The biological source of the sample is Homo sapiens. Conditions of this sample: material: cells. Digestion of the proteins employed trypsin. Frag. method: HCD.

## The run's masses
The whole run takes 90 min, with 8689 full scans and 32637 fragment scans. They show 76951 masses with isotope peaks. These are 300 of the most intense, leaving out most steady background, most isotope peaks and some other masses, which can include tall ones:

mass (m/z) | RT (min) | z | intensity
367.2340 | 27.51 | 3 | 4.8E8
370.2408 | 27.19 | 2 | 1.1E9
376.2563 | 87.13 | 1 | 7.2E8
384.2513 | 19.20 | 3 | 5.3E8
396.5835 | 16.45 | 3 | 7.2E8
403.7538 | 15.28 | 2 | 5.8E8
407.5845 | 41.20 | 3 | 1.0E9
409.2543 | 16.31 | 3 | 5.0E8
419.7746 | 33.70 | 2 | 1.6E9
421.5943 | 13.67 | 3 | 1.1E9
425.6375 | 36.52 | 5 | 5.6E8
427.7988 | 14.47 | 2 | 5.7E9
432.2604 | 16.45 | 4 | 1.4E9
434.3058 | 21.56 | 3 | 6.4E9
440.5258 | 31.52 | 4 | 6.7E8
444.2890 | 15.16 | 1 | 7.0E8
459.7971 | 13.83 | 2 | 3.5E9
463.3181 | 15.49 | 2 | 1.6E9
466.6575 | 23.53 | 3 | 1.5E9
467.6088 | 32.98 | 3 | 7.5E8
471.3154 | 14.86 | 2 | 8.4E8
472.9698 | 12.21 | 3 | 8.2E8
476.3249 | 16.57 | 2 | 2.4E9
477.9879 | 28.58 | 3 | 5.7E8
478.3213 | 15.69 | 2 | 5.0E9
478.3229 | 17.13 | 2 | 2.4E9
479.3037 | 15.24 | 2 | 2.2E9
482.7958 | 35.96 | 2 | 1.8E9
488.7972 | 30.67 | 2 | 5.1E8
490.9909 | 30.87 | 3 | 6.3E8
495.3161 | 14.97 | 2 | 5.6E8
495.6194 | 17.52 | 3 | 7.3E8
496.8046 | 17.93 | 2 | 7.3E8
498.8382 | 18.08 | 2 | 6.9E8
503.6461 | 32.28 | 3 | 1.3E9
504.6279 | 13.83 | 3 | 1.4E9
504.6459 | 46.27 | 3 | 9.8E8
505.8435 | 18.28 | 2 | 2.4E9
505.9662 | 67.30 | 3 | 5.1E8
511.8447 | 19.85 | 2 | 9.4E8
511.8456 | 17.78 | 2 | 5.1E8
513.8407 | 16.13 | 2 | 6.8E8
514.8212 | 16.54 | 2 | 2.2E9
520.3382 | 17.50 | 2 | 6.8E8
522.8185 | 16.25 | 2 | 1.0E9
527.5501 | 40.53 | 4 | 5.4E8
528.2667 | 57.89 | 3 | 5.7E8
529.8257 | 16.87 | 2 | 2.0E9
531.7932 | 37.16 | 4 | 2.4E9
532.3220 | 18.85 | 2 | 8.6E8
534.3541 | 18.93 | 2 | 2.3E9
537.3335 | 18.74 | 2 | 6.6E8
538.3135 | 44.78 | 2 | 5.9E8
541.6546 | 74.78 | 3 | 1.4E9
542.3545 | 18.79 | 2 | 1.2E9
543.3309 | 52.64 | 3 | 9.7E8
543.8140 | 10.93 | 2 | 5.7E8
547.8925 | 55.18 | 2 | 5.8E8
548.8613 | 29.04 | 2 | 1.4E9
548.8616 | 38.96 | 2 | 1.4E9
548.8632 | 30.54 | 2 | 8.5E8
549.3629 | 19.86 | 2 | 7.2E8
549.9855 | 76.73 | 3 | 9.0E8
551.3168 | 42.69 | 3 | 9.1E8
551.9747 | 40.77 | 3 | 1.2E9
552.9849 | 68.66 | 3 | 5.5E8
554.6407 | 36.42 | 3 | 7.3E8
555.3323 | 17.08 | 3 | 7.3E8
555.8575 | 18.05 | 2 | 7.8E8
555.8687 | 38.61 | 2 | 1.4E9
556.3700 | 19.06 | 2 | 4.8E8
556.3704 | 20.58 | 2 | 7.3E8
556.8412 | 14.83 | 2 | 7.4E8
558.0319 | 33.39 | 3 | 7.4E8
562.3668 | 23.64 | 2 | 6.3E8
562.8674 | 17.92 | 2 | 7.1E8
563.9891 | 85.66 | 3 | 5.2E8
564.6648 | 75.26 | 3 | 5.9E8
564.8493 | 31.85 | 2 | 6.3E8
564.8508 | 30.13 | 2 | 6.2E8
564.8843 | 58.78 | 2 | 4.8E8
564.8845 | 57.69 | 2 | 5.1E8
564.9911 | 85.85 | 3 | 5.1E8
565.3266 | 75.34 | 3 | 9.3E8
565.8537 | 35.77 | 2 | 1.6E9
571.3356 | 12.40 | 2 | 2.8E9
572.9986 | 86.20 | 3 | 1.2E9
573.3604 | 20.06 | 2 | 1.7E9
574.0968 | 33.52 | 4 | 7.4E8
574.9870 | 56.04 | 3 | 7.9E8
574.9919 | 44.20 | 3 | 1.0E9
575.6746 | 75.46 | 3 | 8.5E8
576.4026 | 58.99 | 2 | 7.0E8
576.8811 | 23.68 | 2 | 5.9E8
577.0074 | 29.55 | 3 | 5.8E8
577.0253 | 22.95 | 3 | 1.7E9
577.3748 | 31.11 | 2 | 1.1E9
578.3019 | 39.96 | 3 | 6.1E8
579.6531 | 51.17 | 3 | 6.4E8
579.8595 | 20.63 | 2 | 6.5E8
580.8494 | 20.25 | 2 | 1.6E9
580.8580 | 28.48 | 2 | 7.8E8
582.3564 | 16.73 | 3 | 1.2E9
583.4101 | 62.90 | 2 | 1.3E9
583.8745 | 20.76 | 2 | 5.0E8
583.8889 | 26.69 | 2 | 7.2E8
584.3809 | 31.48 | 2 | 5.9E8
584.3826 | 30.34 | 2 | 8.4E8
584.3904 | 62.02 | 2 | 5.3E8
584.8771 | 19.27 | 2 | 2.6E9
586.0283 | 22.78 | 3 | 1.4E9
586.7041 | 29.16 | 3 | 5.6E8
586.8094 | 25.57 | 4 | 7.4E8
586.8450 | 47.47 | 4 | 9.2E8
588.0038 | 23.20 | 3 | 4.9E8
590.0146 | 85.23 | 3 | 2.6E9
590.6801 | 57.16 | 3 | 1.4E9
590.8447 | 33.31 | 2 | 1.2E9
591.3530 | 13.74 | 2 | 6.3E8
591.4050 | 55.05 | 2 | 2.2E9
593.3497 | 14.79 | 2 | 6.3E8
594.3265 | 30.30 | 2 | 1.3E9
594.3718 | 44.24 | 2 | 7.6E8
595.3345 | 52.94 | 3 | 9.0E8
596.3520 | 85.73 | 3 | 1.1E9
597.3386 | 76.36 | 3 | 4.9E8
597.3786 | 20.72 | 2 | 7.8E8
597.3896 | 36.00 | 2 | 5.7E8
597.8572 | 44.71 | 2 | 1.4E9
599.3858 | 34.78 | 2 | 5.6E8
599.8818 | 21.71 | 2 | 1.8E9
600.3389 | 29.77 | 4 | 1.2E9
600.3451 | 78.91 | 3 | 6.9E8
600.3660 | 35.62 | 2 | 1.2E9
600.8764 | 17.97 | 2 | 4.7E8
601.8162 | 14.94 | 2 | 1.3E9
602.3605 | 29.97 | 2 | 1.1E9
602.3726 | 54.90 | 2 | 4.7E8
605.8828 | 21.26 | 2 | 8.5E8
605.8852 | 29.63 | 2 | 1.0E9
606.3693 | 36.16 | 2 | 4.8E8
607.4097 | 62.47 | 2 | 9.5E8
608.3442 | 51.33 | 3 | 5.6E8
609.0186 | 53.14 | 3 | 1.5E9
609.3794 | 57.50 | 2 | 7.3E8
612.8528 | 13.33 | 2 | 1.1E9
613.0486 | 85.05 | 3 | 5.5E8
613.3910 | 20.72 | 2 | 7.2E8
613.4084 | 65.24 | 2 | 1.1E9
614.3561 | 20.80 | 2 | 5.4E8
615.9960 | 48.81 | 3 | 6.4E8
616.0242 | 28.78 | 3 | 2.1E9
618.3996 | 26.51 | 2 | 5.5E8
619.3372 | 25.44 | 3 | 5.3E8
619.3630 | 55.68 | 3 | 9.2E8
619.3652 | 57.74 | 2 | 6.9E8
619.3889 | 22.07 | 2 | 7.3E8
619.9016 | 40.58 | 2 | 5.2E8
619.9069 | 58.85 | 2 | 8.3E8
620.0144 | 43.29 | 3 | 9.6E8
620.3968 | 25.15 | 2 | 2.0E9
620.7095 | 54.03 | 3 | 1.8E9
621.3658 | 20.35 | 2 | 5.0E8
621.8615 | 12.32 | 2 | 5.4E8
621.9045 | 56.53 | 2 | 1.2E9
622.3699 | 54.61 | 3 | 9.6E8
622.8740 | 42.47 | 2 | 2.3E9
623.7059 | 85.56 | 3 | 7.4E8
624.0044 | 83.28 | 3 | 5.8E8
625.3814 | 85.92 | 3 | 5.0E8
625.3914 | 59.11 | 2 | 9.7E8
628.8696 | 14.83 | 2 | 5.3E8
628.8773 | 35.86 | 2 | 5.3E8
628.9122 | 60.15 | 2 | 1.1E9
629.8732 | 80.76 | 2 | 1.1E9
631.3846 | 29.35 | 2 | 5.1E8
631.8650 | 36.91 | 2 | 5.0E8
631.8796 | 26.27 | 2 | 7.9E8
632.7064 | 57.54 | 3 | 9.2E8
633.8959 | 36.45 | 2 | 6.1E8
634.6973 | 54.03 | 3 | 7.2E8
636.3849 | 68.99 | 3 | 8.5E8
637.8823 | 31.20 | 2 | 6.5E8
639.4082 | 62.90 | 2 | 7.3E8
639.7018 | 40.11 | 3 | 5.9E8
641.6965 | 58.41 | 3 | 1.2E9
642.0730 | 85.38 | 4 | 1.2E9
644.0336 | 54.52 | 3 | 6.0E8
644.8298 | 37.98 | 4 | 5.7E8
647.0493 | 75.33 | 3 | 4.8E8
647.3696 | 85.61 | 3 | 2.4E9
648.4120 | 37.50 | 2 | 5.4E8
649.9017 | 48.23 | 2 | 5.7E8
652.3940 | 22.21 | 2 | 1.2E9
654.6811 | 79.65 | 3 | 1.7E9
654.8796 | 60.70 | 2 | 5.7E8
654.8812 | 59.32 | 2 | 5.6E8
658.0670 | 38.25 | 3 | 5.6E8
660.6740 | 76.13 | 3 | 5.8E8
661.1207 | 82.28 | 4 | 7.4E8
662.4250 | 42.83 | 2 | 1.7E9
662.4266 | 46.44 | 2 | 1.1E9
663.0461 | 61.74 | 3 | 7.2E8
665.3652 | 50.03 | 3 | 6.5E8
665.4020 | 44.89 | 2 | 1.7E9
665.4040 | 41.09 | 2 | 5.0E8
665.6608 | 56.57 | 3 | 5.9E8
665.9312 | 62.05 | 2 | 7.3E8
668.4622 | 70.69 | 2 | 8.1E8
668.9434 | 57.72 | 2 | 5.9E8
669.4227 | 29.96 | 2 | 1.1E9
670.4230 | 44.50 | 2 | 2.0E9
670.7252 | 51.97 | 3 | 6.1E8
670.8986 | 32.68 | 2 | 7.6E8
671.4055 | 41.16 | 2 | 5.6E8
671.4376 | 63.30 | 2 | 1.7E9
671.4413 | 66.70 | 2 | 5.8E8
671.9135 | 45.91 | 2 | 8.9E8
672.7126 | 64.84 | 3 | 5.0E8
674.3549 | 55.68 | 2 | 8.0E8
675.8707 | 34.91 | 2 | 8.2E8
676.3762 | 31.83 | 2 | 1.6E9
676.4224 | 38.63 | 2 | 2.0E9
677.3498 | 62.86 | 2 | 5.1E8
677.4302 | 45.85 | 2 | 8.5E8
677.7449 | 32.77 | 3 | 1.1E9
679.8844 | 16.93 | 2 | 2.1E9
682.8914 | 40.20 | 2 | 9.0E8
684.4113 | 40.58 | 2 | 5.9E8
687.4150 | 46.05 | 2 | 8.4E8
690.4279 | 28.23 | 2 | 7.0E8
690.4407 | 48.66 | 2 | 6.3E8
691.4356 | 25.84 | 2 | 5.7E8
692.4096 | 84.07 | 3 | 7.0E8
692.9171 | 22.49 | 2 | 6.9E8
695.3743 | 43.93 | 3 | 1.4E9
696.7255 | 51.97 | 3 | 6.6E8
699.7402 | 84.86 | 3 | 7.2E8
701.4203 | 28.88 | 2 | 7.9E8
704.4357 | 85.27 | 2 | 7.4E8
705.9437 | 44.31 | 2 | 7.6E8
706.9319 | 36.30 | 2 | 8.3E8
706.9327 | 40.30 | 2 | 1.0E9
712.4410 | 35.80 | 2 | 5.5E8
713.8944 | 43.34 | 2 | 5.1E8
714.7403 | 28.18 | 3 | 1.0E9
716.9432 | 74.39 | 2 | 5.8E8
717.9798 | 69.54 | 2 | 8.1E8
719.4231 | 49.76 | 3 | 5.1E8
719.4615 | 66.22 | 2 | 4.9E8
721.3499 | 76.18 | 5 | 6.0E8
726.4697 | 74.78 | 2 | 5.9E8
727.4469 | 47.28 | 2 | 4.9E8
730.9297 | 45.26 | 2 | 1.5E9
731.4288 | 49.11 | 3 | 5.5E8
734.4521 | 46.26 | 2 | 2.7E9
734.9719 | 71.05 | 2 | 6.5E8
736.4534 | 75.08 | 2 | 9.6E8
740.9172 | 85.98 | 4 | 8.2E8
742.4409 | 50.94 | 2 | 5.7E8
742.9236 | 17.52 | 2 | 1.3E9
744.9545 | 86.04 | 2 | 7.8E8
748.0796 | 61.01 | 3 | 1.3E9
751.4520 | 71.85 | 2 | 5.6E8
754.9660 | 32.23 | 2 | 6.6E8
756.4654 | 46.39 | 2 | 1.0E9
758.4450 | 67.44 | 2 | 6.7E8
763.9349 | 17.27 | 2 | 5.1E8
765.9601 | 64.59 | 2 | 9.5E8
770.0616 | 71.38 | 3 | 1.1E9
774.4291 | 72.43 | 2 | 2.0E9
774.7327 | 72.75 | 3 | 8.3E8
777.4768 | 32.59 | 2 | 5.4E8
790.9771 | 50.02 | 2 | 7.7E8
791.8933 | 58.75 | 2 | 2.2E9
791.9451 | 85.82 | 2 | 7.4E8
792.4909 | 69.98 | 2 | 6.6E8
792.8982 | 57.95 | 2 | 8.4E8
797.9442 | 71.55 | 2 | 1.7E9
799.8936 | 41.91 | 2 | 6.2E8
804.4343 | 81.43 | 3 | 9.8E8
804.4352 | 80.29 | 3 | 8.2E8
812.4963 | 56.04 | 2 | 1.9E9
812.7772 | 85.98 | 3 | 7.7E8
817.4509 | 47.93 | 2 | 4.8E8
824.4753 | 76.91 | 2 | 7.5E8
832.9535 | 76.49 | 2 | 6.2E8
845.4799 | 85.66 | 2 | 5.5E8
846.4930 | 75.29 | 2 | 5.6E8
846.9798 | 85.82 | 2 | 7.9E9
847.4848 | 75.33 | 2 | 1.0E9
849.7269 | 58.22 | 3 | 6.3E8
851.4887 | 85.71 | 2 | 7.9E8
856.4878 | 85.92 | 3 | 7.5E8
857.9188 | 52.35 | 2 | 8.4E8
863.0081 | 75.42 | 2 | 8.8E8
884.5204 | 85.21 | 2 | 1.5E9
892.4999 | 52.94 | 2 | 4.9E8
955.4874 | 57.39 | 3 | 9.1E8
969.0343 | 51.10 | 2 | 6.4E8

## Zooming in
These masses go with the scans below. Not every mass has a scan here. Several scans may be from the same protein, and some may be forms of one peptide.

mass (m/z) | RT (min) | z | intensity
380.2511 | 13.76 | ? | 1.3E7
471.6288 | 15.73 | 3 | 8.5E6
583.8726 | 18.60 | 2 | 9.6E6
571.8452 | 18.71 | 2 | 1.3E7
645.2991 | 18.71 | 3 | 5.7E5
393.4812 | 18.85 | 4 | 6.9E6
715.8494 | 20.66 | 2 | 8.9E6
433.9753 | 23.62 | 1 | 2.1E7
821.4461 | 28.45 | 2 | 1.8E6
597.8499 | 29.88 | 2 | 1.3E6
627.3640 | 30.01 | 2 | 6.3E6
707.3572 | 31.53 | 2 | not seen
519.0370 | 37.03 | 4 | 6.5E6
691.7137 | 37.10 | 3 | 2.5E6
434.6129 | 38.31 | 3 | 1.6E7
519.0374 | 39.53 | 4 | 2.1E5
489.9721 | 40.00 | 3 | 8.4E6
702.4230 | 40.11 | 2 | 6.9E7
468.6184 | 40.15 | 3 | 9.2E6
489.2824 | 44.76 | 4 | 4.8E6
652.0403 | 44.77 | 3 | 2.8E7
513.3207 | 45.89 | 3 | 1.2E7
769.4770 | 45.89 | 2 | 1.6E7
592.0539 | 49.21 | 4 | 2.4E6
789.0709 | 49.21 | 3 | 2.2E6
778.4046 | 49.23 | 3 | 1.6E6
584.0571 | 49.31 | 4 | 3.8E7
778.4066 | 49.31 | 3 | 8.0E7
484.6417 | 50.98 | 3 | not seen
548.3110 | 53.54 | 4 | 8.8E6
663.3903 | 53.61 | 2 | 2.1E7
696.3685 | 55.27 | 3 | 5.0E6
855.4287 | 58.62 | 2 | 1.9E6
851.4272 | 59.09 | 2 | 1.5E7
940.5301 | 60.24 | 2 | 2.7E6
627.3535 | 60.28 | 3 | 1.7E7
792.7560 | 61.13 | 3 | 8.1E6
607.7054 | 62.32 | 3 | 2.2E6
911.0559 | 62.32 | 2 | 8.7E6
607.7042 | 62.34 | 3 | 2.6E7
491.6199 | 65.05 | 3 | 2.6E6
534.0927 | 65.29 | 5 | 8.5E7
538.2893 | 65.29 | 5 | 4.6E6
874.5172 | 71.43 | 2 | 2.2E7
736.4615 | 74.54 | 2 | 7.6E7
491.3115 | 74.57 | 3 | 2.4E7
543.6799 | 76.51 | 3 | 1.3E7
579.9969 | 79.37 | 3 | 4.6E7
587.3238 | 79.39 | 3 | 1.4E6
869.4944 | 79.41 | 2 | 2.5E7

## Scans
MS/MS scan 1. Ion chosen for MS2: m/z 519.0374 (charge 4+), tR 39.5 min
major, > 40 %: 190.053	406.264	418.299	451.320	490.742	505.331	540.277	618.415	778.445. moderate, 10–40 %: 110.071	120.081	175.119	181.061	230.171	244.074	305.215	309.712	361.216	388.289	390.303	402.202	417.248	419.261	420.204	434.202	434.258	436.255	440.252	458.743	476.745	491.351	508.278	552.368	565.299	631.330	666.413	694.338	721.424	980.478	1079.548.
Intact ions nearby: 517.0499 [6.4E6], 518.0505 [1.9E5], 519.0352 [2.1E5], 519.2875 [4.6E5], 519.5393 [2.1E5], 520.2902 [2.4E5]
Marked peaks: {"y1": 451.320, "y2": 552.368, "y3": 666.413, "b1": 190.053, "b7(2+)": 434.202, "b8": 980.478, "b8(2+)": 490.742, "b9": 1079.548, "b9(2+)": 540.277, "b11-H2O(2+)": 631.330, "immonium H": 110.071, "whole tag": 305.215}
Candidates: {"(+42.01)-M(+15.99)MGHRPVLVLSQNTK(+304.21)": "85%", "(+42.01)-MM(+15.99)GHRPVLVLSQNTK(+304.21)": "10%"}

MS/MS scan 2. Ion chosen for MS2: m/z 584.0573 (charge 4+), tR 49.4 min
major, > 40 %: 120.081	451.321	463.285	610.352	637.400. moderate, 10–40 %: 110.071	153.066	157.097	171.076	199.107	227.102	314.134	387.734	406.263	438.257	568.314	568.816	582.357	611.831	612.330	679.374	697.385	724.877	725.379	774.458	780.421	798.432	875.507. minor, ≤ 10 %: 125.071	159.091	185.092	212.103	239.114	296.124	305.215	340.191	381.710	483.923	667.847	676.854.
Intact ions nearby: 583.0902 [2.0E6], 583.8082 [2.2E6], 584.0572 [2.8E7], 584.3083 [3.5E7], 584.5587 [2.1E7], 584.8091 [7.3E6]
Marked peaks: {"y1": 451.321, "y2": 637.400, "y3": 774.458, "y3(2+)": 387.734, "y4": 875.507, "y4(2+)": 438.257, "y6(2+)": 568.314, "y7(2+)": 611.831, "y9(2+)": 724.877, "b1": 406.263, "b2": 463.285, "b3": 610.352, "b4": 697.385, "b5": 798.432, "b4-H2O": 679.374, "b5-H2O": 780.421, "a3": 582.357, "internal SP-CO": 157.097, "internal SP": 185.092, "internal PE-CO": 199.107, "internal PE": 227.102, "internal TH": 239.114, "internal SPE-H2O": 296.124, "internal SPE": 314.134, "immonium H": 110.071, "immonium F": 120.081, "immonium W": 159.091, "whole tag": 305.215, "y6(2+) isotope": 568.816, "y7(2+) isotope": 612.330, "y9(2+) isotope": 725.379}
Candidates: {"(+304.21)-TGFSTSPESPYTHWK(+304.21)": "99%"}

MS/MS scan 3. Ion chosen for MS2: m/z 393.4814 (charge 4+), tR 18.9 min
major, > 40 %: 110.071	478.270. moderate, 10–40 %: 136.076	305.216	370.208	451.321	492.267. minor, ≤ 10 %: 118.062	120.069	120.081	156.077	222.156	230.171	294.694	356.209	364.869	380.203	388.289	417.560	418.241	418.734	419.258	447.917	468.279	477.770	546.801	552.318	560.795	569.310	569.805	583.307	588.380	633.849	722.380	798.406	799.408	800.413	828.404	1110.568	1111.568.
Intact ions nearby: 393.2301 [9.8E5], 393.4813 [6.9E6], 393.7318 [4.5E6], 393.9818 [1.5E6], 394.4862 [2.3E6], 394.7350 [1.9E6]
Marked peaks: {"y1": 451.321, "y2": 588.380, "y2(2+)": 294.694, "y6(2+)": 552.318, "b1": 468.279, "b2": 583.307, "b3(2+)": 370.208, "b4(2+)": 418.734, "b5(2+)": 492.267, "b6(2+)": 560.795, "b3-NH3": 722.380, "immonium H": 110.071, "immonium F": 120.081, "immonium Y": 136.076, "whole tag": 305.216}
Candidates: {"(+304.21)-YDRPFHK(+304.21)": "99%"}

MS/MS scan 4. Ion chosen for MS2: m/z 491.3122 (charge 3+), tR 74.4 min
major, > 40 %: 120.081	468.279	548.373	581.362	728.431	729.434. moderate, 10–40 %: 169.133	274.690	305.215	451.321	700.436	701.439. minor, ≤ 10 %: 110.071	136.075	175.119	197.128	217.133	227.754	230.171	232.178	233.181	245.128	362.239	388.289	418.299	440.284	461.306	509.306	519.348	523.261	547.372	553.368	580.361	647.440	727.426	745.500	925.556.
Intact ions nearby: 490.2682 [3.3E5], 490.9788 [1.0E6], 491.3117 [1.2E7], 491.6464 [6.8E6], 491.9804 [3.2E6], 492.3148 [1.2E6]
Marked peaks: {"y1": 451.321, "y2": 548.373, "y2(2+)": 274.690, "y3": 647.440, "b1": 468.279, "b2": 581.362, "b3": 728.431, "a1": 440.284, "a2": 553.368, "a3": 700.436, "internal PV-CO": 169.133, "internal PV": 197.128, "internal FP-CO": 217.133, "internal FP": 245.128, "immonium F": 120.081, "immonium Y": 136.075, "whole tag": 305.215}
Candidates: {"(+304.21)-YLFPVPK(+304.21)": "99%"}

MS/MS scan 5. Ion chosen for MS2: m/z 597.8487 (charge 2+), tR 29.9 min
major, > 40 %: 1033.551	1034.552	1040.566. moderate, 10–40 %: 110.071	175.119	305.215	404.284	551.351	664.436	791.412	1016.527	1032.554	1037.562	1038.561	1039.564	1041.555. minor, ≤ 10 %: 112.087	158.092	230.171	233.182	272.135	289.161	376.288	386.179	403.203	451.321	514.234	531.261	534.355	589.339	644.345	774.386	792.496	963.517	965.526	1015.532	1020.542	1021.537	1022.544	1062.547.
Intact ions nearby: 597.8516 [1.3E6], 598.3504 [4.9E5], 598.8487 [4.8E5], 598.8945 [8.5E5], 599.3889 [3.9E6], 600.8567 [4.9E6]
Marked peaks: {"y1": 175.119, "y2": 289.161, "y3": 403.203, "y4": 531.261, "y5": 644.345, "y6": 791.412, "b1": 404.284, "b2": 551.351, "b3": 664.436, "b4": 792.496, "y1-NH3": 158.092, "y2-NH3": 272.135, "y3-NH3": 386.179, "y4-NH3": 514.234, "y6-NH3": 774.386, "a1": 376.288, "precursor-NH3(2+)": 589.339, "immonium R-NH3": 112.087, "whole tag": 305.215}
Candidates: {"(+304.21)-VFLQNNR": "99%"}

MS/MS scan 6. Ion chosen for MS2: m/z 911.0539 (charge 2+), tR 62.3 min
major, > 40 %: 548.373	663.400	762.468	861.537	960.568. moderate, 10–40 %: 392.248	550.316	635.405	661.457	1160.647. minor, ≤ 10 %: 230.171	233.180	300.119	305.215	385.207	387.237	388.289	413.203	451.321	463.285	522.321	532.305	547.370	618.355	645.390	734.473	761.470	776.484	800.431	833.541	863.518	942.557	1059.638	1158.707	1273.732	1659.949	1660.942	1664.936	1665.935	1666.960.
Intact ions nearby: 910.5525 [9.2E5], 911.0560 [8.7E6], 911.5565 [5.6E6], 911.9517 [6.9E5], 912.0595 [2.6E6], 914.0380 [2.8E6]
Marked peaks: {"y1": 451.321, "y2": 548.373, "y3": 661.457, "y4": 776.484, "y5": 863.518, "y6": 960.568, "y7": 1059.638, "y8": 1158.707, "b1": 392.248, "b2": 463.285, "b3": 550.316, "b4": 663.400, "b5": 762.468, "b6": 861.537, "b9": 1160.647, "b10": 1273.732, "y6-H2O": 942.557, "b3-H2O": 532.305, "b4-H2O": 645.390, "a3": 522.321, "a4": 635.405, "a5": 734.473, "a6": 833.541, "internal PSD": 300.119, "internal PSDI": 413.203, "whole tag": 305.215}
Candidates: {"(+304.21)-SASLVVPSDIPK(+304.21)": "99%"}

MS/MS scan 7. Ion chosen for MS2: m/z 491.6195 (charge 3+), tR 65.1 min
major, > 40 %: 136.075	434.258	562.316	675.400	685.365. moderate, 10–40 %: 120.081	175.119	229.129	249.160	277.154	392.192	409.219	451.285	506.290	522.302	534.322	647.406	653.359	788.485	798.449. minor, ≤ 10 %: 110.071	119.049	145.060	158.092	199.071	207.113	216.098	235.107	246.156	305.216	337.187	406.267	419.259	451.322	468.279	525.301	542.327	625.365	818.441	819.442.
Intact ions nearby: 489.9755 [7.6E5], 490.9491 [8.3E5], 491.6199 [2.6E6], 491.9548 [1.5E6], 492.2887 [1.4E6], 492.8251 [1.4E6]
Marked peaks: {"y1": 175.119, "y2": 246.156, "y3": 409.219, "y4": 522.302, "y5": 685.365, "y6": 798.449, "b1": 434.258, "b2": 562.316, "b3": 675.400, "b4": 788.485, "y1-NH3": 158.092, "y2-NH3": 229.129, "y3-NH3": 392.192, "a1": 406.267, "a2": 534.322, "a3": 647.406, "internal YA-CO": 207.113, "internal YA": 235.107, "internal LY-CO": 249.160, "internal LY": 277.154, "immonium Y": 136.075, "whole tag": 305.216}
Candidates: {"(+304.21)-EQLLYLYAR": "99%"}

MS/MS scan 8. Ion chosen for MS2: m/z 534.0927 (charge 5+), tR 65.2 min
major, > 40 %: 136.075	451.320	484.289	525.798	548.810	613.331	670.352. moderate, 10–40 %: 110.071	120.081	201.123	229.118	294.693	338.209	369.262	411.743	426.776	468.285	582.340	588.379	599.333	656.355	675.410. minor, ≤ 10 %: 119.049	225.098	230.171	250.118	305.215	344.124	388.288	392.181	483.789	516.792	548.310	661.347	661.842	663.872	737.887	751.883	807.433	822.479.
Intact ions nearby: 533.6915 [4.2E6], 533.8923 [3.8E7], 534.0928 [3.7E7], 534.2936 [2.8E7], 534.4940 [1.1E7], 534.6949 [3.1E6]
Marked peaks: {"y1": 451.320, "y2": 588.379, "y2(2+)": 294.693, "y3": 675.410, "y3(2+)": 338.209, "y4": 822.479, "y4(2+)": 411.743, "y5(2+)": 468.285, "y6(2+)": 525.798, "y7(2+)": 582.340, "y8(2+)": 663.872, "b1(2+)": 369.262, "b2(2+)": 426.776, "b3(2+)": 484.289, "b4(2+)": 548.810, "b5(2+)": 613.331, "b6(2+)": 670.352, "b7(2+)": 751.883, "y6-H2O(2+)": 516.792, "b6-H2O(2+)": 661.347, "b6-NH3(2+)": 661.842, "internal LD-CO": 201.123, "internal SH": 225.098, "internal LD": 229.118, "internal YLD": 392.181, "immonium H": 110.071, "immonium F": 120.081, "immonium Y": 136.075, "whole tag": 305.215}
Candidates: {"(+304.21)-K(+304.21)DDEENYLDLFSHK(+304.21) as its M+1 isotope": "99%"}

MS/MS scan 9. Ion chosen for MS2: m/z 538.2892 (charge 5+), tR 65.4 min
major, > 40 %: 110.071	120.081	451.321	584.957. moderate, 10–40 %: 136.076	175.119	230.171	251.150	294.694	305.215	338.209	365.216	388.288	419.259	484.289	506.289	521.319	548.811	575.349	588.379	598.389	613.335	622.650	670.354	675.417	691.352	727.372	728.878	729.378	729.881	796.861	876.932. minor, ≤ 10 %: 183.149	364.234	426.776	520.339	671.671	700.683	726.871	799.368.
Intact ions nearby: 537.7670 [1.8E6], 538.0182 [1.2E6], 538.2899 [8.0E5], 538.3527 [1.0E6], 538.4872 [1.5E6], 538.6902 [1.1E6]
Marked peaks: {"y1": 451.321, "y2": 588.379, "y2(2+)": 294.694, "y3": 675.417, "y3(2+)": 338.209, "b2(2+)": 426.776, "b3(2+)": 484.289, "b4(2+)": 548.811, "b5(2+)": 613.335, "b6(2+)": 670.354, "b9(2+)": 876.932, "immonium H": 110.071, "immonium F": 120.081, "immonium Y": 136.076, "whole tag": 305.215}
Candidates: {"(+304.21)-K(+304.21)DDEENYLDLFSHK(+304.21) with a sodium ion in place of a proton (+21.982 Da); the site is not settled": "90%"}

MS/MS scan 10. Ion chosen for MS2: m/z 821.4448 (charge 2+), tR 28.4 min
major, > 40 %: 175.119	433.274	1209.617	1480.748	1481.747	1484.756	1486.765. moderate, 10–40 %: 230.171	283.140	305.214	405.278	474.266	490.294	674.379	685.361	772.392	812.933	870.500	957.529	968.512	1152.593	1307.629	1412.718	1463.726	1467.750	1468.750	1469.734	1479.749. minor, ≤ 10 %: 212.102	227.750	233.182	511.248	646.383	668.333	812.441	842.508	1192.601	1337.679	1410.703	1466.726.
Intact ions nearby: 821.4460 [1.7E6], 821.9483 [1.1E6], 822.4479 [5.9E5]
Marked peaks: {"y1": 175.119, "y4": 474.266, "y6": 685.361, "y7": 772.392, "y9": 968.512, "y11": 1152.593, "y12": 1209.617, "b1": 433.274, "b2": 490.294, "b4": 674.379, "b6": 870.500, "b7": 957.529, "y6-NH3": 668.333, "y12-NH3": 1192.601, "a1": 405.278, "a4": 646.383, "a6": 842.508, "precursor-H2O(2+)": 812.441, "precursor-NH3(2+)": 812.933, "internal PN": 212.102, "internal PNA": 283.140, "internal PNALD": 511.248, "whole tag": 305.214}
Candidates: {"(+304.21)-QGPSPVSPNALDR": "99%"}

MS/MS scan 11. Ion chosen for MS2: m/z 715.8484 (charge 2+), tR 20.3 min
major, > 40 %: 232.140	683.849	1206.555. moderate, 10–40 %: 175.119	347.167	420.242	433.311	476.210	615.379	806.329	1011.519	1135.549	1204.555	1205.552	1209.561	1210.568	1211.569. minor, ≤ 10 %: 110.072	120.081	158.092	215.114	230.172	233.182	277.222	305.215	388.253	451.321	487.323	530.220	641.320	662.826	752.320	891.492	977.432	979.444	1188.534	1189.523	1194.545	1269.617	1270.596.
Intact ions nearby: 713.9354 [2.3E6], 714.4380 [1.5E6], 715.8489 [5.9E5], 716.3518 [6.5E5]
Marked peaks: {"y1": 175.119, "y2": 232.140, "y3": 347.167, "y4": 476.210, "y6": 752.320, "y8": 979.444, "y1-NH3": 158.092, "y2-NH3": 215.114, "b2-CH4SO": 487.323, "b3-CH4SO": 615.379, "b5-CH4SO": 891.492, "precursor-CH4SO(2+)": 683.849, "immonium F": 120.081, "whole tag": 305.215}
Candidates: {"(+304.21)-M(+15.99)VQFEEN(+0.98)GR": "99%"}

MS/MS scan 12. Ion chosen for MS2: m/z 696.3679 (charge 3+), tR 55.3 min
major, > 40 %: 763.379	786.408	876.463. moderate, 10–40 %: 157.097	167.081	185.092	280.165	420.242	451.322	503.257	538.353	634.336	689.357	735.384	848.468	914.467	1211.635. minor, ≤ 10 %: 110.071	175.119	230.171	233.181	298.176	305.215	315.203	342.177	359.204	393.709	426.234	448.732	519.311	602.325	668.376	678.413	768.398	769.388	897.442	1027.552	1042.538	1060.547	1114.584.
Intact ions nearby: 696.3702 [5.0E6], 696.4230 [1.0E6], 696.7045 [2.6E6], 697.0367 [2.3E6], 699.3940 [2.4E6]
Marked peaks: {"y1": 175.119, "y3": 359.204, "y5": 503.257, "y6": 602.325, "y7": 689.357, "y8": 786.408, "y8(2+)": 393.709, "y9": 914.467, "y10": 1027.552, "y11": 1114.584, "y12": 1211.635, "b1": 420.242, "b2": 519.311, "b3": 634.336, "b4": 763.379, "b5": 876.463, "b7": 1060.547, "y3-NH3": 342.177, "y8-H2O": 768.398, "y8-NH3": 769.388, "y9-NH3": 897.442, "y9-H2O(2+)": 448.732, "b7-H2O": 1042.538, "a4": 735.384, "a5": 848.468, "internal VG": 157.097, "internal PS-H2O": 167.081, "internal PS": 185.092, "internal LPS-H2O": 280.165, "internal LPS": 298.176, "internal PSLQ": 426.234, "whole tag": 305.215}
Candidates: {"(+304.21)-DVDELPSLQPSVGSPSR": "99%"}

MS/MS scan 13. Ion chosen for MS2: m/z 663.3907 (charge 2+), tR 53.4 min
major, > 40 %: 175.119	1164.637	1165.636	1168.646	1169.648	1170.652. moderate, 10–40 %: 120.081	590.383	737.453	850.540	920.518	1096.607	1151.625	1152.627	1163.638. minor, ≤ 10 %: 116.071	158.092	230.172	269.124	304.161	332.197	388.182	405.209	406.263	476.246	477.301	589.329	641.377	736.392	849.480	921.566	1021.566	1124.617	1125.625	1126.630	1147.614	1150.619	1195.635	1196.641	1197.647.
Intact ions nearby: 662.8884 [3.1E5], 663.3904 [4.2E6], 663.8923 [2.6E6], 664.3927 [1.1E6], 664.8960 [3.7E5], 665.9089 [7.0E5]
Marked peaks: {"y1": 175.119, "y2": 304.161, "y3": 405.209, "y4": 476.246, "y5": 589.329, "y6": 736.392, "y7": 849.480, "y8": 920.518, "b1": 406.263, "b2": 477.301, "b3": 590.383, "b4": 737.453, "b5": 850.540, "b6": 921.566, "y1-NH3": 158.092, "y3-NH3": 388.182, "internal ALF": 332.197, "immonium F": 120.081}
Candidates: {"(+304.21)-TALFLATER": "99%"}

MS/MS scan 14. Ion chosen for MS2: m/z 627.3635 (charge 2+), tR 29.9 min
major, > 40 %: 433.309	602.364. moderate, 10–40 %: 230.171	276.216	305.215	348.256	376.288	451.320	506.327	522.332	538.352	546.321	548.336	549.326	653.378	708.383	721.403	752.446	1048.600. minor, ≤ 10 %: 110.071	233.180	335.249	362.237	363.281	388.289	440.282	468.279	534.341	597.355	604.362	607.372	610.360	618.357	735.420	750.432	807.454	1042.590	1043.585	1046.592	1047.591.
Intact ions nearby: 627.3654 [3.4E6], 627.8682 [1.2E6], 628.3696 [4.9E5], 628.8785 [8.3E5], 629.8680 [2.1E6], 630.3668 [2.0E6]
Marked peaks: none
Candidates: none found

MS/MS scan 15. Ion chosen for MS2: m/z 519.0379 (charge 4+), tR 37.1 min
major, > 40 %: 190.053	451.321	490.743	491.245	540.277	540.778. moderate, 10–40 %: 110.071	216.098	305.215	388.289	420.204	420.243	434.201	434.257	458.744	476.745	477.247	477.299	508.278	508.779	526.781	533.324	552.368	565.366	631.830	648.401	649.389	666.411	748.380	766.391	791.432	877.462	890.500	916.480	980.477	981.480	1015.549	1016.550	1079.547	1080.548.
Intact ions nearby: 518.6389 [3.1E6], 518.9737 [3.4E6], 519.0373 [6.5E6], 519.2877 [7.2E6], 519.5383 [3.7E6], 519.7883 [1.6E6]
The same precursor as scan 1, but 2 min earlier. The peaks in common include scan 1's b7(2+), b8, b8(2+), b9, b9(2+), y1, y2 and y3.
Marked peaks: {"y1": 451.321, "y2": 552.368, "y3": 666.411, "b1": 190.053, "b7(2+)": 434.201, "b8": 980.477, "b8(2+)": 490.743, "b9": 1079.547, "b9(2+)": 540.277, "y3-H2O": 648.401, "y3-NH3": 649.389, "b8-CH4SO": 916.480, "b9-CH4SO": 1015.549, "internal SQ": 216.098, "immonium H": 110.071, "whole tag": 305.215, "b8(2+) isotope": 491.245, "b9(2+) isotope": 540.778, "b8 isotope": 981.480, "b9-CH4SO isotope": 1016.550}
Candidates: {"(+42.01)-M(+15.99)MGHRPVLVLSQNTK(+304.21)": "90%", "(+42.01)-MM(+15.99)GHRPVLVLSQNTK(+304.21)": "10%"}

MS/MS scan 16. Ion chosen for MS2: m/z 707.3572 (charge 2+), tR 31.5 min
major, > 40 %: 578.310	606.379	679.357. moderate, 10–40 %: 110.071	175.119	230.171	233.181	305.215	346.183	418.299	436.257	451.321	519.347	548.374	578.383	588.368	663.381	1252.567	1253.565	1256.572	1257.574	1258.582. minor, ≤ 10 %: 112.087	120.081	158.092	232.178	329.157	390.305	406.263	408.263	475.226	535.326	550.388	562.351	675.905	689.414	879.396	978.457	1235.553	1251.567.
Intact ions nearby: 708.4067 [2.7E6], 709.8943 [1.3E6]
Marked peaks: {"y1": 175.119, "y3": 346.183, "y4": 475.226, "y7": 879.396, "y8": 978.457, "b1": 436.257, "b2": 535.326, "b3": 663.381, "y1-NH3": 158.092, "y3-NH3": 329.157, "a1": 408.263, "immonium R-NH3": 112.087, "immonium F": 120.081, "whole tag": 305.215}
Candidates: {"(+304.21)-MVQFEENGR": "99%"}

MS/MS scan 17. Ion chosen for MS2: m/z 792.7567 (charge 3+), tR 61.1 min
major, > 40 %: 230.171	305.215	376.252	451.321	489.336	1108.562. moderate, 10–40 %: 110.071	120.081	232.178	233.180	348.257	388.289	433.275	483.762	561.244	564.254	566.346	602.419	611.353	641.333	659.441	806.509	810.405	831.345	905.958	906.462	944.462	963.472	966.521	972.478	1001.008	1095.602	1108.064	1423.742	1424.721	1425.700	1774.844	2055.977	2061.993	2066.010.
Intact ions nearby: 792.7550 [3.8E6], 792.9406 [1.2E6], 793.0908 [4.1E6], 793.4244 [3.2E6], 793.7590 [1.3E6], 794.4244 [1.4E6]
Marked peaks: {"y1": 451.321, "y2": 566.346, "y5": 966.521, "y5(2+)": 483.762, "y8(2+)": 641.333, "y13": 1774.844, "y14(2+)": 944.462, "y15(2+)": 1001.008, "b1": 376.252, "b2": 489.336, "b3": 602.419, "b4": 659.441, "b5": 806.509, "b8": 1095.602, "b14(2+)": 905.958, "b15(2+)": 963.472, "a1": 348.257, "immonium F": 120.081, "whole tag": 305.215, "b14(2+) isotope": 906.462}
Candidates: {"(+304.21)-ALLGFSSDVTDREDDK(+304.21)": "99%"}

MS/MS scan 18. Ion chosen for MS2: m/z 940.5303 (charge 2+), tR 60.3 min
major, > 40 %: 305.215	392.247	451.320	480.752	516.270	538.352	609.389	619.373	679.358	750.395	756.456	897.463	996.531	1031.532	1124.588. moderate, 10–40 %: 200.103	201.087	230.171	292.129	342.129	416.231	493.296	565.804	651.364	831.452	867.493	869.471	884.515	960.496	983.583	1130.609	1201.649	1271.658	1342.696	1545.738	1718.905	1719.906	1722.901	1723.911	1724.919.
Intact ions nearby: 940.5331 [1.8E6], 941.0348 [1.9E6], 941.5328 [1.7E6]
Marked peaks: {"y1": 451.320, "y2": 538.352, "y3": 609.389, "y4": 756.456, "y5": 884.515, "y6": 983.583, "b1": 392.247, "b2": 493.296, "b4": 679.358, "b5": 750.395, "b6": 897.463, "b7": 996.531, "b8": 1124.588, "b9": 1271.658, "b10": 1342.696, "y5-NH3": 867.493, "a4": 651.364, "a6": 869.471, "internal EA": 201.087, "whole tag": 305.215}
Candidates: {"(+304.21)-STGEAFVQFASK(+304.21)": "90%"}

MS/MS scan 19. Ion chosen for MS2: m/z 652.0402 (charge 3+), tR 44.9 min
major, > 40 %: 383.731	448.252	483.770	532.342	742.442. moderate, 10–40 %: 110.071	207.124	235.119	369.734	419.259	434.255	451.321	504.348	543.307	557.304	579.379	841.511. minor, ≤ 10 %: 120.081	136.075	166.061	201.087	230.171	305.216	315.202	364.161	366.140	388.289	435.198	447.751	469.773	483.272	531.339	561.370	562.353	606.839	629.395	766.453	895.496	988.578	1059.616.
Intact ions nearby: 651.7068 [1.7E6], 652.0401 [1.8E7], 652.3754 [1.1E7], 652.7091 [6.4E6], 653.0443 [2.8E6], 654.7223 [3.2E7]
Marked peaks: {"y1": 451.321, "y2": 579.379, "y3": 742.442, "y4": 841.511, "y5": 988.578, "y6": 1059.616, "b1": 419.259, "b2": 532.342, "b3": 629.395, "b4": 766.453, "b4(2+)": 383.731, "b5": 895.496, "b5(2+)": 448.252, "b6(2+)": 483.770, "b7(2+)": 557.304, "b8(2+)": 606.839, "y2-H2O": 561.370, "y2-NH3": 562.353, "a2": 504.348, "internal EA": 201.087, "internal PH-CO": 207.124, "internal PH": 235.119, "internal PHE": 364.161, "internal PHEA": 435.198, "immonium H": 110.071, "immonium F": 120.081, "immonium Y": 136.075, "whole tag": 305.216}
Candidates: {"(+304.21)-NIPHEAFVYQK(+304.21)": "99%"}

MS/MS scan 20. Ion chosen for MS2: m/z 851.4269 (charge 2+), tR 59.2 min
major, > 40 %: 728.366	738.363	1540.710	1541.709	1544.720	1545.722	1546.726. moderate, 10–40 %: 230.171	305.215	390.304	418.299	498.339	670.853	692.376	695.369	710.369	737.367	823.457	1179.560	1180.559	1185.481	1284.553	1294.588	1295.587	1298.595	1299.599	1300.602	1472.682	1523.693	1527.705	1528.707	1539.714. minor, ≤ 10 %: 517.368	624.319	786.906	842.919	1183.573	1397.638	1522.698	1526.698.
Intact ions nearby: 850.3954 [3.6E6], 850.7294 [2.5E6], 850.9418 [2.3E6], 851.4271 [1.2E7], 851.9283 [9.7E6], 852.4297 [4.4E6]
Marked peaks: {"y11": 1185.481, "y12": 1284.553, "b1": 418.299, "b2": 517.368, "a1": 390.304, "precursor-NH3(2+)": 842.919, "whole tag": 305.215}
Candidates: {"(+304.21)-IVSAQSLAEDDVE and a sodium ion in place of a proton (+21.982 Da), position not fixed by the fragments": "25%", "none of these": "75%"}

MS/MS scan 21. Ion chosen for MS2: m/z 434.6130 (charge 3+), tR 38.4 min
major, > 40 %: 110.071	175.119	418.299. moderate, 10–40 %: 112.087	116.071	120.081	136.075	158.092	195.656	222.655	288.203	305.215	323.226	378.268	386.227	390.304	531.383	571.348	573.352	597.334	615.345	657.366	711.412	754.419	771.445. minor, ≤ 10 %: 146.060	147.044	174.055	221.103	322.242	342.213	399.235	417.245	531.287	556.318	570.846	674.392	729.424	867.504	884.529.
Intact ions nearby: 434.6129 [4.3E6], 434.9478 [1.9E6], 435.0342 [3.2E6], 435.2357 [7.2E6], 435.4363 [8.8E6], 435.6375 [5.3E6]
Marked peaks: {"y1": 175.119, "y3(2+)": 222.655, "y5": 674.392, "y6": 771.445, "y6(2+)": 386.227, "y7": 884.529, "b1": 418.299, "b2": 531.383, "y1-NH3": 158.092, "y4-NH3": 556.318, "y5-NH3": 657.366, "y6-NH3": 754.419, "y7-NH3": 867.504, "a1": 390.304, "internal ELR": 399.235, "internal PTELR": 597.334, "immonium R-NH3": 112.087, "whole tag": 305.215}
Candidates: {"(+304.21)-LIPTELRR": "99%"}

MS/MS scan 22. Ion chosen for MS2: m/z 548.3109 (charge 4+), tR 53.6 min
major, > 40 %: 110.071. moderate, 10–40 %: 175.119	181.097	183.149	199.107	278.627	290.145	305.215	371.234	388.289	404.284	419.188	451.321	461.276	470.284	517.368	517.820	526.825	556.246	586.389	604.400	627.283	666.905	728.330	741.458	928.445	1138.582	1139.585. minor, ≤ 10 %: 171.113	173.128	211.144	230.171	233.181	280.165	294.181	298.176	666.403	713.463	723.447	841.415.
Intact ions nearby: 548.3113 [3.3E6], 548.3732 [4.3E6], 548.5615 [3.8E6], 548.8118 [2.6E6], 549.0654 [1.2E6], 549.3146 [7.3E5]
Marked peaks: {"y1": 175.119, "y2": 290.145, "y3": 419.188, "y4": 556.246, "y4(2+)": 278.627, "y5": 627.283, "y6": 728.330, "y7": 841.415, "y8": 928.445, "y10": 1138.582, "b1": 404.284, "b2": 517.368, "b3": 604.400, "b4": 741.458, "b4(2+)": 371.234, "b6(2+)": 470.284, "b7(2+)": 526.825, "b3-H2O": 586.389, "b4-H2O": 723.447, "b6-H2O(2+)": 461.276, "b7-H2O(2+)": 517.820, "b10-H2O(2+)": 666.403, "a4": 713.463, "internal PT-CO": 171.113, "internal PT-H2O": 181.097, "internal LP-CO": 183.149, "internal PT": 199.107, "internal LP": 211.144, "internal PIS-H2O": 280.165, "internal PIS": 298.176, "immonium H": 110.071, "whole tag": 305.215, "b10-H2O(2+) isotope": 666.905, "y10 isotope": 1139.585}
Candidates: {"(+304.21)-VISHPTLPISITAHEDR": "99%"}

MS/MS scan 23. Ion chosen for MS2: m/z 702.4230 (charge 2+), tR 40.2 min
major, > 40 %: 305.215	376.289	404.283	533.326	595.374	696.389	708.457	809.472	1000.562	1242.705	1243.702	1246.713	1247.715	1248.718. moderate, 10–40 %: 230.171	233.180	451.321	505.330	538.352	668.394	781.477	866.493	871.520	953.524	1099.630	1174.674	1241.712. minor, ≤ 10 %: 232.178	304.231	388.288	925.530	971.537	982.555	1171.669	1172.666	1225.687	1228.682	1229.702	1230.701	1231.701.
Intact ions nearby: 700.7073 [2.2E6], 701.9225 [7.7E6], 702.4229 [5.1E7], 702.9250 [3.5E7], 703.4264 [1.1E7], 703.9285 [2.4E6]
Marked peaks: {"y1": 451.321, "y2": 538.352, "y3": 595.374, "y4": 708.457, "y5": 871.520, "y6": 1000.562, "b1": 404.283, "b2": 533.326, "b3": 696.389, "b4": 809.472, "b5": 866.493, "b6": 953.524, "y6-H2O": 982.555, "a1": 376.289, "a2": 505.330, "a3": 668.394, "a4": 781.477, "a6": 925.530, "whole tag": 305.215}
Candidates: {"(+304.21)-VEYLGSK(+304.21)": "99%"}

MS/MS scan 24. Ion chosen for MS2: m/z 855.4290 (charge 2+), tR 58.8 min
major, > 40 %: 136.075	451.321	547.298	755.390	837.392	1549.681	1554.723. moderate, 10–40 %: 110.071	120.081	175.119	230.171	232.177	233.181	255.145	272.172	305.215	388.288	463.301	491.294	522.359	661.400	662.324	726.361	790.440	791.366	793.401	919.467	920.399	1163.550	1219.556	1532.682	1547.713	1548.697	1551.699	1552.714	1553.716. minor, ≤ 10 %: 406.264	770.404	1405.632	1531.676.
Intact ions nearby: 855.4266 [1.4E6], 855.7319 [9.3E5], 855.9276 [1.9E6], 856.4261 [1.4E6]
Marked peaks: {"y1": 175.119, "y2": 272.172, "y4": 547.298, "y5": 662.324, "y6": 791.366, "y10": 1219.556, "b1": 491.294, "b3": 661.400, "b4": 790.440, "b7": 1163.550, "y2-NH3": 255.145, "a1": 463.301, "immonium F": 120.081, "whole tag": 305.215}
Candidates: {"(+304.21)-WGLEEEDFQPR": "99%"}

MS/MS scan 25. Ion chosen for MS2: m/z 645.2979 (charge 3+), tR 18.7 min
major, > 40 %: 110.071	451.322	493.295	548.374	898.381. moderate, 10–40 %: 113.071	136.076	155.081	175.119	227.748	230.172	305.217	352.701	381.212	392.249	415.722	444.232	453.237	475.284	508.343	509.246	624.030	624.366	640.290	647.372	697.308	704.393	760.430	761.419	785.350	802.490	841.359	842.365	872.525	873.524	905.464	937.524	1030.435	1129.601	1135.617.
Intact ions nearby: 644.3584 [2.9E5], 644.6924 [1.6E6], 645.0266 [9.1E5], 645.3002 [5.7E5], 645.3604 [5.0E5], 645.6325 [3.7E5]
Marked peaks: {"y1": 175.119, "y5": 509.246, "y6": 640.290, "y7": 697.308, "y9": 841.359, "y10": 898.381, "b1": 392.249, "b2": 493.295, "b4": 647.372, "b5": 704.393, "b6": 761.419, "b8": 905.464, "b2-H2O": 475.284, "internal PG": 155.081, "immonium Y": 136.076, "whole tag": 305.217, "y9 isotope": 842.365}
Candidates: {"(+304.21)-STPGGGSGMGGSGMGGYGR": "99%"}

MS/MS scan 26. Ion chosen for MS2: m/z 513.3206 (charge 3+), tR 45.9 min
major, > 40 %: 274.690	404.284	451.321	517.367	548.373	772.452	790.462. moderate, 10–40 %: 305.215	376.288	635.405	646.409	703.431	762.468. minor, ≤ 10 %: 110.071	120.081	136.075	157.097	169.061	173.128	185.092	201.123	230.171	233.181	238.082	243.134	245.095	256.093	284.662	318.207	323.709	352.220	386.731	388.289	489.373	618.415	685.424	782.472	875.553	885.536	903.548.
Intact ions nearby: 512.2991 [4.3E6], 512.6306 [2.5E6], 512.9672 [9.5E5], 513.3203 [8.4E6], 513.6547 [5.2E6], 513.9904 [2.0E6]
Marked peaks: {"y1": 451.321, "y2": 548.373, "y2(2+)": 274.690, "y3": 635.405, "y3(2+)": 318.207, "b1": 404.284, "b2": 517.367, "b3": 646.409, "b4": 703.431, "b5": 790.462, "b6": 903.548, "b4-H2O": 685.424, "b5-H2O": 772.452, "b6-H2O": 885.536, "a1": 376.288, "a2": 489.373, "a3": 618.415, "a5": 762.468, "a6": 875.553, "internal SP-CO": 157.097, "internal SL-CO": 173.128, "internal SP": 185.092, "internal SL": 201.123, "internal IE": 243.134, "whole tag": 305.215}
Candidates: {"(+304.21)-VIEGSLSPK(+304.21)": "99%"}

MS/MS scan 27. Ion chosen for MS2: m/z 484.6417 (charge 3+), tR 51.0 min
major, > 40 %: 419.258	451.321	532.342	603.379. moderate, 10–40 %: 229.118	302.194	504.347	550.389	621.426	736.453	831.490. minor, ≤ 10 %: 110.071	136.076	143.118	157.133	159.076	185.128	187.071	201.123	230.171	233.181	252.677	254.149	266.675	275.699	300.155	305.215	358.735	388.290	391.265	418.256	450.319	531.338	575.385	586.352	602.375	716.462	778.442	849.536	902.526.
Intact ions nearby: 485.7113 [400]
Marked peaks: {"y1": 451.321, "y2": 550.389, "y2(2+)": 275.699, "y3": 621.426, "y4": 736.453, "y5": 849.536, "b1": 419.258, "b2": 532.342, "b3": 603.379, "b4": 716.462, "b5": 831.490, "b6": 902.526, "b3-NH3": 586.352, "a1": 391.265, "a2": 504.347, "a3": 575.385, "internal IA-CO": 157.133, "internal DA-CO": 159.076, "internal IA": 185.128, "internal DA": 187.071, "internal LD-CO": 201.123, "internal LD": 229.118, "internal ALD": 300.155, "whole tag": 305.215}
Candidates: {"(+304.21)-NIALDAVK(+304.21)": "99%"}

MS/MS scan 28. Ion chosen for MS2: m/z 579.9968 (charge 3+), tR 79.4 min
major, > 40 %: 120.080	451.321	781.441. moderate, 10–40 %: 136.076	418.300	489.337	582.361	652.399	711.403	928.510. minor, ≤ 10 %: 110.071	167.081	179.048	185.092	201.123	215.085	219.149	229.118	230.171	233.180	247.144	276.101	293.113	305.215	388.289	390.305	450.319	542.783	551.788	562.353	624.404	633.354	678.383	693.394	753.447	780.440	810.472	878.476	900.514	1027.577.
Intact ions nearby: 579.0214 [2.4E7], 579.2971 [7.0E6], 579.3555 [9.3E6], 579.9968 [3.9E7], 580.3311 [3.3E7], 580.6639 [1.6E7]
Marked peaks: {"y1": 451.321, "y2": 582.361, "y3": 711.403, "y4": 810.472, "b1": 418.300, "b2": 489.337, "b3": 652.399, "b4": 781.441, "b5": 928.510, "b6": 1027.577, "y3-H2O": 693.394, "a1": 390.305, "a3": 624.404, "a4": 753.447, "a5": 900.514, "internal VE-CO": 201.123, "internal FV-CO": 219.149, "internal VE": 229.118, "internal FV": 247.144, "internal YE": 293.113, "immonium F": 120.080, "immonium Y": 136.076, "whole tag": 305.215}
Candidates: {"(+304.21)-IAYEFVEMK(+304.21)": "99%"}

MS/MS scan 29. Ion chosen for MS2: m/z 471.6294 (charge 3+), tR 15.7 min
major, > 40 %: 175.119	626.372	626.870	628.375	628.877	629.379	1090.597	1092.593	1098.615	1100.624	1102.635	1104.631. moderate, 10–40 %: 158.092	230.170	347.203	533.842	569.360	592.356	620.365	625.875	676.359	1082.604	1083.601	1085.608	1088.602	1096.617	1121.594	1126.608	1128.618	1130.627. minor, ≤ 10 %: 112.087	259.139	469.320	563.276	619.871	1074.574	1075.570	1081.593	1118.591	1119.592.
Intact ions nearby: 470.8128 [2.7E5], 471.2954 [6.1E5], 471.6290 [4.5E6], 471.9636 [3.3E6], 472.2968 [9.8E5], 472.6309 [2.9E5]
Marked peaks: {"y1": 175.119, "y3": 347.203, "y5": 563.276, "y6": 676.359, "b3(2+)": 469.320, "b4(2+)": 533.842, "b5(2+)": 569.360, "y1-NH3": 158.092, "y2-NH3": 259.139, "immonium R-NH3": 112.087}
Candidates: {"(+304.21)-K(+304.21)LSEATR": "99%"}

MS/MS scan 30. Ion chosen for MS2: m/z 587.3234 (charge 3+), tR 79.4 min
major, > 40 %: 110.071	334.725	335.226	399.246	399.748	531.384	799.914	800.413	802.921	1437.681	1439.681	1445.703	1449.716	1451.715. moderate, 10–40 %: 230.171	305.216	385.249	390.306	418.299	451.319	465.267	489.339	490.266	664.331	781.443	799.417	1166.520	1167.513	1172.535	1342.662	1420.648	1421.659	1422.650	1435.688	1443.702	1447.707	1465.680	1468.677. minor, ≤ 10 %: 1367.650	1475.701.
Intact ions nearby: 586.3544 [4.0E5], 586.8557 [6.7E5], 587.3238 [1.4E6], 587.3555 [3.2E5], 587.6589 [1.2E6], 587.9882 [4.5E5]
Marked peaks: none
Candidates: no reliable match

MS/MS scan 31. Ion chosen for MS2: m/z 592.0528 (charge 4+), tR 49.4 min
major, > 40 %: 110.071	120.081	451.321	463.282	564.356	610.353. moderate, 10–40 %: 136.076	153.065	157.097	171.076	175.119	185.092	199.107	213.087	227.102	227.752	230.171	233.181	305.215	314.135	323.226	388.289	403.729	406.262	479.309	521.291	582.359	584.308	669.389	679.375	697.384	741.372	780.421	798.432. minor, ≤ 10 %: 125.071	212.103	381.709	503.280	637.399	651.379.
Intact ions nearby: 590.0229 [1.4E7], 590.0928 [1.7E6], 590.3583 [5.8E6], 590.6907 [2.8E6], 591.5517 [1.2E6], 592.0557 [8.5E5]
Against scan 2, the neutral mass is about 31.98 Da heavier. Shared peaks include scan 2's b1, b2, b3, b4, b5 and y1. Shifted by that mass, divided by the ion's charge: scan 2's y2 to 669.389, y3(2+) to 403.729, y6(2+) to 584.308.
Marked peaks: {"y1": 451.321, "y2": 669.389, "y3(2+)": 403.729, "y6(2+)": 584.308, "b1": 406.262, "b2": 463.282, "b3": 610.353, "b4": 697.384, "b5": 798.432, "y2-H2O": 651.379, "b4-H2O": 679.375, "b5-H2O": 780.421, "a3": 582.359, "internal SP-CO": 157.097, "internal SP": 185.092, "internal PE-CO": 199.107, "internal PE": 227.102, "internal SPE": 314.135, "immonium H": 110.071, "immonium F": 120.081, "immonium Y": 136.076, "whole tag": 305.215}
Candidates: {"(+304.21)-TGFSTSPESPYTHW(+31.99)K(+304.21)": "90%"}

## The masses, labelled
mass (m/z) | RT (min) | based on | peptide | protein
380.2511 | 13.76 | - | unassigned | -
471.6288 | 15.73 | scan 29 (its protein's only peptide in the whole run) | (+304.21)-K(+304.21)LSEATR | GPS1 (rests on one peptide)
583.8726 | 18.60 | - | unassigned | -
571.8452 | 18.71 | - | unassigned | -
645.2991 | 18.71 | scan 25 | (+304.21)-STPGGGSGMGGSGMGGYGR | HNRNPH3
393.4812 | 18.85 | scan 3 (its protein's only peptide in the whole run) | (+304.21)-YDRPFHK(+304.21) | DOCK3 (or a close relative) (rests on one peptide)
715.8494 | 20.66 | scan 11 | (+304.21)-M(+15.99)VQFEEN(+0.98)GR | CCT3
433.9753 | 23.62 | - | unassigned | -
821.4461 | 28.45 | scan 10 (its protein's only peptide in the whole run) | (+304.21)-QGPSPVSPNALDR | DAB2IP (rests on one peptide)
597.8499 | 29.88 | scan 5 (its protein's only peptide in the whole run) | (+304.21)-VFLQNNR | RTN4RL1 (rests on one peptide)
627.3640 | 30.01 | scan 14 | unassigned | -
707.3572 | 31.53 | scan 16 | (+304.21)-MVQFEENGR | CCT3
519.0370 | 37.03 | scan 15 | (+42.01)-M(+15.99)MGHRPVLVLSQNTK(+304.21) (site uncertain) | CCT3
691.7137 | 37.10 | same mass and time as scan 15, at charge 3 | (+42.01)-M(+15.99)MGHRPVLVLSQNTK(+304.21) (site uncertain) | CCT3
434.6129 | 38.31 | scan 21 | (+304.21)-LIPTELRR | IMP4
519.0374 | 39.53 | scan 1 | (+42.01)-M(+15.99)MGHRPVLVLSQNTK(+304.21) (site uncertain) | CCT3
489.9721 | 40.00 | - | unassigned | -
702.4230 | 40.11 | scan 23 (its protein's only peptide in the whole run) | (+304.21)-VEYLGSK(+304.21) | TIPIN (rests on one peptide)
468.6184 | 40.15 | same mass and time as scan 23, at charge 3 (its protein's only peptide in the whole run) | (+304.21)-VEYLGSK(+304.21) | TIPIN (rests on one peptide)
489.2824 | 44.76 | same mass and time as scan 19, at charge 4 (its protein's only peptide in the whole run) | (+304.21)-NIPHEAFVYQK(+304.21) | PANK4 (rests on one peptide)
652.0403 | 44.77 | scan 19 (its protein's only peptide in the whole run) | (+304.21)-NIPHEAFVYQK(+304.21) | PANK4 (rests on one peptide)
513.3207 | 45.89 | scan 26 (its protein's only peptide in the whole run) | (+304.21)-VIEGSLSPK(+304.21) | SUGP2 (rests on one peptide)
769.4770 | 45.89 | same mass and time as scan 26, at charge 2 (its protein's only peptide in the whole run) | (+304.21)-VIEGSLSPK(+304.21) | SUGP2 (rests on one peptide)
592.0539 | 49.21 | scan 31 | (+304.21)-TGFSTSPESPYTHW(+31.99)K(+304.21) | PRMT1
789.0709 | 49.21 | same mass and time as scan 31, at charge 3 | (+304.21)-TGFSTSPESPYTHW(+31.99)K(+304.21) | PRMT1
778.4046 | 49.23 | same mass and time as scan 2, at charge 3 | (+304.21)-TGFSTSPESPYTHWK(+304.21) | PRMT1
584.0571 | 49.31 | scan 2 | (+304.21)-TGFSTSPESPYTHWK(+304.21) | PRMT1
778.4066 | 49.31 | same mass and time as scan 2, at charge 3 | (+304.21)-TGFSTSPESPYTHWK(+304.21) | PRMT1
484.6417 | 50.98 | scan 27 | (+304.21)-NIALDAVK(+304.21) | CCT3
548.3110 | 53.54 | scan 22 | (+304.21)-VISHPTLPISITAHEDR | STRN
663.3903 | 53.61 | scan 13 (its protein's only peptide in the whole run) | (+304.21)-TALFLATER | ANKRD52 (rests on one peptide)
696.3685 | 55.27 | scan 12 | (+304.21)-DVDELPSLQPSVGSPSR | STRN
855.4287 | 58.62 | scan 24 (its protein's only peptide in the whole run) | (+304.21)-WGLEEEDFQPR | P3H4 (rests on one peptide)
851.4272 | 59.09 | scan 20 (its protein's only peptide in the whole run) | (+304.21)-IVSAQSLAEDDVE and a sodium ion in place of a proton (+21.982 Da), position not fixed by the fragments (only a guess) | TOMM20, if the peptide is right (rests on one peptide)
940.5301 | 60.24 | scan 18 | (+304.21)-STGEAFVQFASK(+304.21) | HNRNPH3
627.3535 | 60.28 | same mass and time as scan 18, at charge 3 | (+304.21)-STGEAFVQFASK(+304.21) | HNRNPH3
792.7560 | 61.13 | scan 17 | (+304.21)-ALLGFSSDVTDREDDK(+304.21) | STRN
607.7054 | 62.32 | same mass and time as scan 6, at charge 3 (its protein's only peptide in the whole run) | (+304.21)-SASLVVPSDIPK(+304.21) | FRYL (rests on one peptide)
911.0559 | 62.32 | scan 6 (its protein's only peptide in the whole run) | (+304.21)-SASLVVPSDIPK(+304.21) | FRYL (rests on one peptide)
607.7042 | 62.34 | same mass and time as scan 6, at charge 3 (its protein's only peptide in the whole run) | (+304.21)-SASLVVPSDIPK(+304.21) | FRYL (rests on one peptide)
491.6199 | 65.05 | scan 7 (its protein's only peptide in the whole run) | (+304.21)-EQLLYLYAR | ACBD6 (rests on one peptide)
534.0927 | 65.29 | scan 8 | (+304.21)-K(+304.21)DDEENYLDLFSHK(+304.21) as its M+1 isotope | KHDRBS1
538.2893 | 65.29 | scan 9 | (+304.21)-K(+304.21)DDEENYLDLFSHK(+304.21) and a sodium ion in place of a proton (+21.982 Da), position not fixed by the fragments | KHDRBS1
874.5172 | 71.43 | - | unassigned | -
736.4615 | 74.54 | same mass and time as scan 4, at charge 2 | (+304.21)-YLFPVPK(+304.21) | IMP4
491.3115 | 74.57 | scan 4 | (+304.21)-YLFPVPK(+304.21) | IMP4
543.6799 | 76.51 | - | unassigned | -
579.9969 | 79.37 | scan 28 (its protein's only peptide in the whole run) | (+304.21)-IAYEFVEMK(+304.21) | ADA (rests on one peptide)
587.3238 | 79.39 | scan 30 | unassigned | -
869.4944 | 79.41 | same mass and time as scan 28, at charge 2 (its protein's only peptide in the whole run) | (+304.21)-IAYEFVEMK(+304.21) | ADA (rests on one peptide)

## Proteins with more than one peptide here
- Scans 1, 11, 15, 16 and 27: 3 peptides of T-complex protein 1 subunit gamma (CCT3, P49368). These scans cover residues 1-15 and 174-190 of its 545 residues.
- Scans 4 and 21: 2 peptides of U3 small nucleolar ribonucleoprotein protein IMP4 (IMP4, Q96G21). These scans cover residues 41-48 and 205-211 of its 291 residues.
- Scans 12, 17 and 22: 3 peptides of Striatin (STRN, O43815). These scans cover residues 185-200, 363-379 and 670-686 of its 780 residues.
- Scans 18 and 25: 2 peptides of Heterogeneous nuclear ribonucleoprotein H3 (HNRNPH3, P31942). These scans cover residues 56-67 and 269-287 of its 346 residues.